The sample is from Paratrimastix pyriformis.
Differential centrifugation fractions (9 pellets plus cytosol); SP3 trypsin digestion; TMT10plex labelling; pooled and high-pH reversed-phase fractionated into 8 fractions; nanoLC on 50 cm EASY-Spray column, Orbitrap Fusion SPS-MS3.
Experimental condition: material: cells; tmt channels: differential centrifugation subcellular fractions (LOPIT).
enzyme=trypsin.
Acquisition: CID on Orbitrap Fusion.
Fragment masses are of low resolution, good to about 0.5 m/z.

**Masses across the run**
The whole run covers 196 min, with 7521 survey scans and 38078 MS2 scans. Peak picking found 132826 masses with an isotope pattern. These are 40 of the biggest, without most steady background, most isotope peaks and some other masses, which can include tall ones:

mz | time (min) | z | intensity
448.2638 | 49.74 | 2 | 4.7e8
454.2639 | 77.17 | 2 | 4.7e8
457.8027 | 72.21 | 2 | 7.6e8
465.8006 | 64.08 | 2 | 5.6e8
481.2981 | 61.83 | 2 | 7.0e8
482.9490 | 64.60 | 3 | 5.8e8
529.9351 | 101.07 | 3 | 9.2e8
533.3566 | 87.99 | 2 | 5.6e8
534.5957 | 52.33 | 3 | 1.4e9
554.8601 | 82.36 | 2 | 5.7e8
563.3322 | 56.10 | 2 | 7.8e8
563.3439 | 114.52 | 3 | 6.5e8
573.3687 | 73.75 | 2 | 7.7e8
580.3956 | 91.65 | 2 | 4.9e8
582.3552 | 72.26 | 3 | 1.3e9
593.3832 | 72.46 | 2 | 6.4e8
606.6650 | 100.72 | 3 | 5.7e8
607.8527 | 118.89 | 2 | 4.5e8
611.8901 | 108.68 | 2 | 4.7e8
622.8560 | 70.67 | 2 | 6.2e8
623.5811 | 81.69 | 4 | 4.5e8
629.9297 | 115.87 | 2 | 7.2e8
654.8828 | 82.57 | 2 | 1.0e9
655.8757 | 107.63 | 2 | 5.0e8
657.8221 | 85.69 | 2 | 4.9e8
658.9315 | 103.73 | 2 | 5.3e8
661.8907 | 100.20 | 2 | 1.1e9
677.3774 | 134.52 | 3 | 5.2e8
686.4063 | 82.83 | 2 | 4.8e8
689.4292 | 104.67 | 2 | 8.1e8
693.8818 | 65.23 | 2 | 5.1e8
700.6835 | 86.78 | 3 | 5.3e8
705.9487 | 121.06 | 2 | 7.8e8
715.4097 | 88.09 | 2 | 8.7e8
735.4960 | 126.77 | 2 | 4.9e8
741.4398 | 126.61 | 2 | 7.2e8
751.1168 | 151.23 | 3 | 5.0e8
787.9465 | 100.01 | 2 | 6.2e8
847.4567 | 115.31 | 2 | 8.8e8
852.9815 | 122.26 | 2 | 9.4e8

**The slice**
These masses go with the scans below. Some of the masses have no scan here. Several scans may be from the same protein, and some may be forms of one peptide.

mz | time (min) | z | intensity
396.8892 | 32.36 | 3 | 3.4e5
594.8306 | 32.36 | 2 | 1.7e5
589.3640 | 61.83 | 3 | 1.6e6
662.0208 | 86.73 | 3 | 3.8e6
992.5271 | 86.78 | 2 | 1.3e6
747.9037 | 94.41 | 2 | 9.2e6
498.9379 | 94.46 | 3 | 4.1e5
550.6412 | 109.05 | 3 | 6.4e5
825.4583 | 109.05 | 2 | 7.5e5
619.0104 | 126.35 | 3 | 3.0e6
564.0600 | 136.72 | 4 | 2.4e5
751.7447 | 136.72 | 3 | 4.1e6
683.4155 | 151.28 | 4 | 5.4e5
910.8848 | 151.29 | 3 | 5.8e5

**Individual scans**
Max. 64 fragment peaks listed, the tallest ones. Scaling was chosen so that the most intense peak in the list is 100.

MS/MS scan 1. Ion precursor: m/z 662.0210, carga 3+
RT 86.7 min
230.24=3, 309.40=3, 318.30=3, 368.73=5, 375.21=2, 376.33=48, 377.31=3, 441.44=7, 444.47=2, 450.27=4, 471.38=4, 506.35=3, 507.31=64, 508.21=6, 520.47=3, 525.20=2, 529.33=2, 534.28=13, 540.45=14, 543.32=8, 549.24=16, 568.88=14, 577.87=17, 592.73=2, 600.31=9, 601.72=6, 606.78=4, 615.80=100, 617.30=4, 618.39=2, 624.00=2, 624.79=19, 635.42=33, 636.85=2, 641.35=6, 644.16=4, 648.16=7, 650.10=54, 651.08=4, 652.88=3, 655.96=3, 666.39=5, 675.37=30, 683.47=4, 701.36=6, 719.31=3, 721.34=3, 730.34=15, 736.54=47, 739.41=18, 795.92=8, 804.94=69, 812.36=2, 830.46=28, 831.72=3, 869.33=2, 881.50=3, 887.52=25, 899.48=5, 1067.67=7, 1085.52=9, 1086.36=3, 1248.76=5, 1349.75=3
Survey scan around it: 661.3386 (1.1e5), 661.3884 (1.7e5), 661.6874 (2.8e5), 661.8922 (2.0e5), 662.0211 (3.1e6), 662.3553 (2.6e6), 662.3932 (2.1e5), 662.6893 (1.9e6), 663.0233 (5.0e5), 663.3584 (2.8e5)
Fragment matches: 376.33 -> y1 +K[TMT6plex], 507.31 -> y2 +M, 635.42 -> y3 +Q, 318.30 -> y3^2+, 736.54 -> y4 +T, 368.73 -> y4^2+, 899.48 -> y5 +Y, 450.27 -> y5^2+, 549.24 -> y7^2+ +PT, 577.87 -> y8^2+ +G, 471.38 -> b3 +[TMT6plex]-GAI, 600.31 -> b4 +E, 701.36 -> b5 +T, 830.46 -> b6 +E, 887.52 -> b7 +G, 1085.52 -> b9 +PT, 543.32 -> b9^2+, 1248.76 -> b10 +Y, 624.79 -> b10^2+, 1349.75 -> b11 +T, 675.37 -> b11^2+, 739.41 -> b12^2+ +Q, 804.94 -> b13^2+ +M, 617.30 -> y3-H2O, 881.50 -> y5-H2O, 540.45 -> y7-H2O^2+, 568.88 -> y8-H2O^2+, 683.47 -> b5-H2O, 1067.67 -> b9-H2O, 534.28 -> b9-H2O^2+, 615.80 -> b10-H2O^2+, 666.39 -> b11-H2O^2+, 730.34 -> b12-H2O^2+, 795.92 -> b13-H2O^2+, 377.31 -> y1 isotope, 508.21 -> y2 isotope, 1086.36 -> b9 isotope
Top hit: [TMT6plex]-GAIETEGPTYTQMK[TMT6plex]
Certainty: 99%

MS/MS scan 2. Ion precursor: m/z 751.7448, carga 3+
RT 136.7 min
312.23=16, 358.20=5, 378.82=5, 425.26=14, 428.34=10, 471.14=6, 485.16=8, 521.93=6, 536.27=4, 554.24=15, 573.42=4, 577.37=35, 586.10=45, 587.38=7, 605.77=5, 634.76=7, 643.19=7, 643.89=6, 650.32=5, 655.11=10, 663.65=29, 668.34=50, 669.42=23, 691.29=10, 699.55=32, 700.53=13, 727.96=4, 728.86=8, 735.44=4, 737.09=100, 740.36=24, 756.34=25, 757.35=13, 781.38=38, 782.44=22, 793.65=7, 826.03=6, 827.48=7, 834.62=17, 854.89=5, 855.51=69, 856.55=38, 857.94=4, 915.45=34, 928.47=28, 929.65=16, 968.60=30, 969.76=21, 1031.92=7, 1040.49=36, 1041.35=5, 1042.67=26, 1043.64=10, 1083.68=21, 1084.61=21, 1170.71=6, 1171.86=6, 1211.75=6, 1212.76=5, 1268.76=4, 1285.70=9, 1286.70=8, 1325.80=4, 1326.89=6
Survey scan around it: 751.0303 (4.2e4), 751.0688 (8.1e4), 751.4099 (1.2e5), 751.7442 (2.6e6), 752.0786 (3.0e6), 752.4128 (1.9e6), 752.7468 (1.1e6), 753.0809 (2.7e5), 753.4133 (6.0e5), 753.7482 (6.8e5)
Fragment matches: 312.23 -> y2 +HR, 425.26 -> y3 +I, 554.24 -> y4 +E, 668.34 -> y5 +N, 781.38 -> y6 +I, 928.47 -> y7 +F, 1042.67 -> y8 +N, 521.93 -> y8^2+, 1170.71 -> y9 +Q, 586.10 -> y9^2+, 1285.70 -> y10 +D, 643.19 -> y10^2+, 834.62 -> y14^2+, 471.14 -> b2 +[TMT6plex]-LQ, 699.55 -> b4 +DL, 756.34 -> b5 +G, 855.51 -> b6 +V, 428.34 -> b6^2+, 968.60 -> b7 +L, 1083.68 -> b8 +D, 1211.75 -> b9 +Q, 1325.80 -> b10 +N, 663.65 -> b10^2+, 737.09 -> b11^2+ +F, 793.65 -> b12^2+ +I, 915.45 -> b14^2+ +NE, 1040.49 -> b16^2+ +IH, 536.27 -> y4-H2O, 650.32 -> y5-H2O, 740.36 -> y12-H2O^2+, 727.96 -> b11-H2O^2+, 827.48 -> a6, 691.29 -> y11-NH3^2+ or y11-H2O^2+, 669.42 -> y5 isotope, 700.53 -> b4 isotope, 757.35 -> b5 isotope, 782.44 -> y6 isotope, 856.55 -> b6 isotope, 929.65 -> y7 isotope, 969.76 -> b7 isotope, 1043.64 -> y8 isotope, 1212.76 -> b9 isotope, 1286.70 -> y10 isotope
Top hit: [TMT6plex]-LQDLGVLDQNFINEIHR
Certainty: 99%

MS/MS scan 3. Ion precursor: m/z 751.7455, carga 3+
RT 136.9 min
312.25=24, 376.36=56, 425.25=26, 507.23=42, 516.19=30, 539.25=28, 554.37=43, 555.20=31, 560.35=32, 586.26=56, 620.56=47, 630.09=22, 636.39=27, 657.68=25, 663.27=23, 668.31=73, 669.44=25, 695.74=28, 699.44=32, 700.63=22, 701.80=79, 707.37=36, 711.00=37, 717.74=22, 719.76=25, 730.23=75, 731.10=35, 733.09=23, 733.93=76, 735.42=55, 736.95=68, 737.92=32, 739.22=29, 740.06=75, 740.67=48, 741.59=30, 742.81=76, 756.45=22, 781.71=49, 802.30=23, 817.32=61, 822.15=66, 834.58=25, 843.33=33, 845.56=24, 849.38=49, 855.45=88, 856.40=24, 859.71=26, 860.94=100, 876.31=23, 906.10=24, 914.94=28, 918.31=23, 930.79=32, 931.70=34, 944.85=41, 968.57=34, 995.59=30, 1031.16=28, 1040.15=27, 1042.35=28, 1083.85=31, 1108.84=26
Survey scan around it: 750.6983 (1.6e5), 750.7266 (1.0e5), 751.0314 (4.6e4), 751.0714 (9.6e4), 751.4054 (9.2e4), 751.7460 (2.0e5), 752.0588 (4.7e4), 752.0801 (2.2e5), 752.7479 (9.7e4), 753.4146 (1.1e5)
Same precursor as scan 2 and at about the same time. Shared peaks include that scan's b10^2+, b11^2+, b16^2+, y2, y3, y4, y5 and y14^2+.
Fragment matches: 312.25 -> y2 +HR, 425.25 -> y3 +I, 554.37 -> y4 +E, 668.31 -> y5 +N, 834.58 -> y14^2+, 586.26 -> b3 +[TMT6plex]-LQD, 699.44 -> b4 +L, 756.45 -> b5 +G, 855.45 -> b6 +V, 968.57 -> b7 +L, 663.27 -> b10^2+ +DQN, 736.95 -> b11^2+ +F, 914.94 -> b14^2+ +INE, 1040.15 -> b16^2+ +IH, 906.10 -> b14-H2O^2+, 1031.16 -> b16-H2O^2+, 669.44 -> y5 isotope, 856.40 -> b6 isotope
Top hit: [TMT6plex]-LQDLGVLDQNFINEIHR
Certainty: 99%

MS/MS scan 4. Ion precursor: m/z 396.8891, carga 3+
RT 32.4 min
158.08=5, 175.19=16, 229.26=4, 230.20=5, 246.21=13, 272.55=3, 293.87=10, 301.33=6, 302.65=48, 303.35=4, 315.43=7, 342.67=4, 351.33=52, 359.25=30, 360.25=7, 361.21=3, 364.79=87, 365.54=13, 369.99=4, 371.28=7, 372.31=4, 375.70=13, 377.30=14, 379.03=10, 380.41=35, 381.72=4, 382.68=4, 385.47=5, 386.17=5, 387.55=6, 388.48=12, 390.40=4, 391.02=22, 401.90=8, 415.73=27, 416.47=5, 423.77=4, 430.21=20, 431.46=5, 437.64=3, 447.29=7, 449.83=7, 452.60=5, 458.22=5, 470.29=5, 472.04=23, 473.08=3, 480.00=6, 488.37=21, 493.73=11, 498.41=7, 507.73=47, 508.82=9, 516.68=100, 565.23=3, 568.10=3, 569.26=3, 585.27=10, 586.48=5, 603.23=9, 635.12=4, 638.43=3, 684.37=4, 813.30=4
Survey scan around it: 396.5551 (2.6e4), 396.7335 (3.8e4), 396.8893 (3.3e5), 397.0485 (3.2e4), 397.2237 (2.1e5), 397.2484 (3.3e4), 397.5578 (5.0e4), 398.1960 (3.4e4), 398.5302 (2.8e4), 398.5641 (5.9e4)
Fragment matches: 175.19 -> y1 +R, 246.21 -> y2 +A, 359.25 -> y3 +I, 488.37 -> y4 +E, 603.23 -> y5 +D, 302.65 -> y5^2+, 380.41 -> y6^2+ +R, 301.33 -> b1 +[TMT6plex]-A, 430.21 -> b2 +E, 351.33 -> b4^2+ +RD, 415.73 -> b5^2+ +E, 507.73 -> b7^2+ +IA, 293.87 -> b3^2+ or y5-NH3^2+, 391.02 -> precursor-H2O^3+, 360.25 -> y3 isotope
Top hit: [TMT6plex]-AERDEIAR
Certainty: 90%
Competing matches: [TMT6plex]-AERDELAR 5%
The I/L forms fit the peaks equally well.

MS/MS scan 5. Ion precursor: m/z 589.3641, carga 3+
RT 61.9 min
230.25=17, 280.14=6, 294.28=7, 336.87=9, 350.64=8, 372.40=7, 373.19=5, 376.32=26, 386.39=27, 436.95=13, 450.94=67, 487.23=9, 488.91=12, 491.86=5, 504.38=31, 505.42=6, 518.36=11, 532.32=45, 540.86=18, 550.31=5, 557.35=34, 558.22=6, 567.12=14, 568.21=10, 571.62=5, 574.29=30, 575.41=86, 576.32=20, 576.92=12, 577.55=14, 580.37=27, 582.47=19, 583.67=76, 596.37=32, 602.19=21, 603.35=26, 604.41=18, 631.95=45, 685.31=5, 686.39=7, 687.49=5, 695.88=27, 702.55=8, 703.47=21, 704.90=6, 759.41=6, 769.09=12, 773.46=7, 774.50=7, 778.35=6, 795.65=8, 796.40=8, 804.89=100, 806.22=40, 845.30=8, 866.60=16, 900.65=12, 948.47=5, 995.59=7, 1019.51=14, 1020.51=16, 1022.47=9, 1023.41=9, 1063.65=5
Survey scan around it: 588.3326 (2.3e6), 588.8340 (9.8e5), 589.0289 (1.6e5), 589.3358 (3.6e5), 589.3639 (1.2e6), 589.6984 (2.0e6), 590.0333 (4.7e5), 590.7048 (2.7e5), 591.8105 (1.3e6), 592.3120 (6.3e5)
Fragment matches: 376.32 -> y1 +K[TMT6plex], 504.38 -> y2 +Q, 575.41 -> y3 +A, 703.47 -> y4 +Q, 866.60 -> y5 +Y, 995.59 -> y6 +E, 294.28 -> b1^2+ +[TMT6plex]-K[TMT6plex], 386.39 -> b3^2+ +IA, 900.65 -> b4 +E, 450.94 -> b4^2+, 1063.65 -> b5 +Y, 532.32 -> b5^2+, 596.37 -> b6^2+ +Q, 631.95 -> b7^2+ +A, 695.88 -> b8^2+ +Q, 557.35 -> y3-H2O, 686.39 -> y4-NH3, 583.67 -> precursor-H2O^3+, 505.42 -> y2 isotope, 558.22 -> y3-H2O isotope, 576.32 -> y3 isotope
Top hit: [TMT6plex]-K[TMT6plex]IAEYQAQK[TMT6plex]
Certainty: 99%

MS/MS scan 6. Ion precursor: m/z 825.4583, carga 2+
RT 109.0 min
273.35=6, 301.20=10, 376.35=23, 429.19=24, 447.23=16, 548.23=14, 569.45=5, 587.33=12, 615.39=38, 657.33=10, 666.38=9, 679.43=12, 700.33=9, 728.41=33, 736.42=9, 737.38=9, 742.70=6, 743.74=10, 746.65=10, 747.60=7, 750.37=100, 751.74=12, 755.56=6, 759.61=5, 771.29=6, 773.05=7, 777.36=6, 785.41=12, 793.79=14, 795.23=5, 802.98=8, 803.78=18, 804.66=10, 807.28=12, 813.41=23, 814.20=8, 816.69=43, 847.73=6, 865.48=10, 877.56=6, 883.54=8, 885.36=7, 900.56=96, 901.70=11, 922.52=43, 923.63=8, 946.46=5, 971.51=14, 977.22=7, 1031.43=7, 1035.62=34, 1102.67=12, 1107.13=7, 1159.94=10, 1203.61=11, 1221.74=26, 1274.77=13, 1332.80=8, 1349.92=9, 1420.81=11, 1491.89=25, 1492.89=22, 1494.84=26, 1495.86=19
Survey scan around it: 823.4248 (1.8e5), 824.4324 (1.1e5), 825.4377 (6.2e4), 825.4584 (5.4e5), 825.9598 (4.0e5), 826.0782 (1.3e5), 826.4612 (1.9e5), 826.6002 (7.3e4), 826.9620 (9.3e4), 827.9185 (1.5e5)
Fragment matches: 376.35 -> y1 +K[TMT6plex], 447.23 -> y2 +A, 548.23 -> y3 +T, 679.43 -> y4 +M, 750.37 -> y5 +A, 865.48 -> y6 +D, 922.52 -> y7 +G, 1035.62 -> y8 +L, 1221.74 -> y9 +W, 1349.92 -> y10 +Q, 301.20 -> b1 +[TMT6plex]-A, 429.19 -> b2 +Q, 615.39 -> b3 +W, 728.41 -> b4 +L, 785.41 -> b5 +G, 900.56 -> b6 +D, 971.51 -> b7 +A, 1102.67 -> b8 +M, 1203.61 -> b9 +T, 1274.77 -> b10 +A, 1332.80 -> y10-NH3, 883.54 -> b6-NH3, 273.35 -> a1, 587.33 -> a3, 700.33 -> a4, 816.69 -> precursor-H2O^2+, 901.70 -> b6 isotope, 923.63 -> y7 isotope
Top hit: [TMT6plex]-AQWLGDAMTAK[TMT6plex]
Certainty: 99%

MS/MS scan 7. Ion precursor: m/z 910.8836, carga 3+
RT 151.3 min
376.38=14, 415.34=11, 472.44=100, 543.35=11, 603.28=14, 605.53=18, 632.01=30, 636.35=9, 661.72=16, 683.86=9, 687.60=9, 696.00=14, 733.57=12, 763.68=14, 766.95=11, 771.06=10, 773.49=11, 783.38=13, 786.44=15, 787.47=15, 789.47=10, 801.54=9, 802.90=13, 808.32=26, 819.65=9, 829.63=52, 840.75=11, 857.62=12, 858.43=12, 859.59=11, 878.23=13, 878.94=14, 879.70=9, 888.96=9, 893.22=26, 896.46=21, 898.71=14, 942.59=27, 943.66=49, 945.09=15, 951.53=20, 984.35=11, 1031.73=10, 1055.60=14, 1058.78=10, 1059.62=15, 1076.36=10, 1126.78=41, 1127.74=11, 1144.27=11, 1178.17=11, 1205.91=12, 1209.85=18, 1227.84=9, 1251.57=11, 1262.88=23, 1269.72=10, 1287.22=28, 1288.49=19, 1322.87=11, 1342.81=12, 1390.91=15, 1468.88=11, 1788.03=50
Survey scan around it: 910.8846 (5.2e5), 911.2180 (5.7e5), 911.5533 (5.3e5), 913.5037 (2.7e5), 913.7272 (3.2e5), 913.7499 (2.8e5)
Fragment matches: 376.38 -> y1 +K[TMT6plex], 733.57 -> y2 +K[TMT6plex], 943.66 -> y4 +PI, 472.44 -> y4^2+, 1058.78 -> y5 +D, 1205.91 -> y6 +F, 1262.88 -> y7 +G, 632.01 -> y7^2+, 1390.91 -> y8 +Q, 696.00 -> y8^2+, 951.53 -> y13^2+, 1144.27 -> y17^2+, 543.35 -> b3 +[TMT6plex]-TLV, 942.59 -> b7, 1055.60 -> b8 +L, 1126.78 -> b9 +A, 1227.84 -> b10 +T, 1468.88 -> b12 +IQ, 763.68 -> b13^2+ +G, 1788.03 -> b15 +FD, 1178.17 -> b18^2+ +PIK[TMT6plex], 605.53 -> b10-H2O^2+, 1322.87 -> b11-H2O, 1127.74 -> b9 isotope
Top hit: [TMT6plex]-TLVNGDLLATIQGFDPIK[TMT6plex]K[TMT6plex]
Certainty: 99%

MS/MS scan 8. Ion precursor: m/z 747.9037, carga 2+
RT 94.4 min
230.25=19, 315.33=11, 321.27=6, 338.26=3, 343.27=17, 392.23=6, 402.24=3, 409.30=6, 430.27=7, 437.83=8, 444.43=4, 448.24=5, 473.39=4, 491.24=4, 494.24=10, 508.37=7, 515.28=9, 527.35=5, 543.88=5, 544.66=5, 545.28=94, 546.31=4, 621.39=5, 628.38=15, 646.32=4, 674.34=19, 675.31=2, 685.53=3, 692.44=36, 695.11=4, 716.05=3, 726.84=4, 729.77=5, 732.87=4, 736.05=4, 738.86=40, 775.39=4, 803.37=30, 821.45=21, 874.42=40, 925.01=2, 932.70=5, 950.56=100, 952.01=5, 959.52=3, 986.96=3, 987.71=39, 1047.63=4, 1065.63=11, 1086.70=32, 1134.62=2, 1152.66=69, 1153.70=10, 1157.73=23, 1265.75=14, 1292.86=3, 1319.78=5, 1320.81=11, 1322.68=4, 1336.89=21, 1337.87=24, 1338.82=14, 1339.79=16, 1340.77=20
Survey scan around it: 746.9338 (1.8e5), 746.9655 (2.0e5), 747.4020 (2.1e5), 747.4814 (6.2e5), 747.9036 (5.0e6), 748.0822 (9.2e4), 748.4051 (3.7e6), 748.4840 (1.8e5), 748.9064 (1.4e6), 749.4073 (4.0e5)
Fragment matches: 338.26 -> y2 +YR, 409.30 -> y3 +A, 508.37 -> y4 +V, 621.39 -> y5 +I, 692.44 -> y6 +A, 821.45 -> y7 +E, 950.56 -> y8 +E, 1065.63 -> y9 +D, 1152.66 -> y10 +S, 343.27 -> b1 +[TMT6plex]-I, 430.27 -> b2 +S, 545.28 -> b3 +D, 674.34 -> b4 +E, 803.37 -> b5 +E, 874.42 -> b6 +A, 987.71 -> b7 +I, 1086.70 -> b8 +V, 1157.73 -> b9 +A, 1320.81 -> b10 +Y, 321.27 -> y2-NH3, 392.23 -> y3-NH3, 491.24 -> y4-NH3, 1047.63 -> y9-H2O, 1134.62 -> y10-H2O, 527.35 -> b3-H2O, 315.33 -> a1, 646.32 -> a4, 775.39 -> a5, 959.52 -> a7, 738.86 -> precursor-H2O^2+, 546.31 -> b3 isotope, 1153.70 -> y10 isotope
Top hit: [TMT6plex]-ISDEEAIVAYR
Certainty: 99%

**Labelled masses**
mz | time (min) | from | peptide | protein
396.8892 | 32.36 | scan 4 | [TMT6plex]-AERDEIAR | Uncharacterized protein (A0ABQ8UGD1)
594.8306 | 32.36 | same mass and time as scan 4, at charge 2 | [TMT6plex]-AERDEIAR | Uncharacterized protein (A0ABQ8UGD1)
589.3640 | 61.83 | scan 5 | [TMT6plex]-K[TMT6plex]IAEYQAQK[TMT6plex] | Uncharacterized protein (A0ABQ8UGD1)
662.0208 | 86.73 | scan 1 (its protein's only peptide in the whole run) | [TMT6plex]-GAIETEGPTYTQMK[TMT6plex] | Transmembrane protein (A0ABQ8UNV8) (rests on one peptide)
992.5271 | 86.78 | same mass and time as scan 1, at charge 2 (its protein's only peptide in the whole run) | [TMT6plex]-GAIETEGPTYTQMK[TMT6plex] | Transmembrane protein (A0ABQ8UNV8) (rests on one peptide)
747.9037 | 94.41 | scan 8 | [TMT6plex]-ISDEEAIVAYR | Acyl-CoA-binding protein (A0ABQ8UVK1)
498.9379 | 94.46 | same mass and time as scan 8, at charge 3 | [TMT6plex]-ISDEEAIVAYR | Acyl-CoA-binding protein (A0ABQ8UVK1)
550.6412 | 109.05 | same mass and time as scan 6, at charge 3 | [TMT6plex]-AQWLGDAMTAK[TMT6plex] | Acyl-CoA-binding protein (A0ABQ8UVK1)
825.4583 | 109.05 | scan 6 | [TMT6plex]-AQWLGDAMTAK[TMT6plex] | Acyl-CoA-binding protein (A0ABQ8UVK1)
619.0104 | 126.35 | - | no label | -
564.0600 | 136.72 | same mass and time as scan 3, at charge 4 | [TMT6plex]-LQDLGVLDQNFINEIHR | Uncharacterized protein (A0ABQ8UGD1)
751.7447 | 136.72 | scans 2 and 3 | [TMT6plex]-LQDLGVLDQNFINEIHR | Uncharacterized protein (A0ABQ8UGD1)
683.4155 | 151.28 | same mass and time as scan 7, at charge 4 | [TMT6plex]-TLVNGDLLATIQGFDPIK[TMT6plex]K[TMT6plex] | Uncharacterized protein (A0ABQ8UGD1)
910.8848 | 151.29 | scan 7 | [TMT6plex]-TLVNGDLLATIQGFDPIK[TMT6plex]K[TMT6plex] | Uncharacterized protein (A0ABQ8UGD1)

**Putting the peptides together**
- Scans 2, 3, 4, 5 and 7: 4 peptides of Uncharacterized protein (PAPYR_6005, A0ABQ8UGD1). These scans cover residues 52-68, 160-176 and 210-228 of its 327 residues.
- Scans 6 and 8: 2 peptides of Acyl-CoA-binding protein (PAPYR_375, A0ABQ8UVK1). These scans cover residues 20-30 and 32-42 of its 98 residues.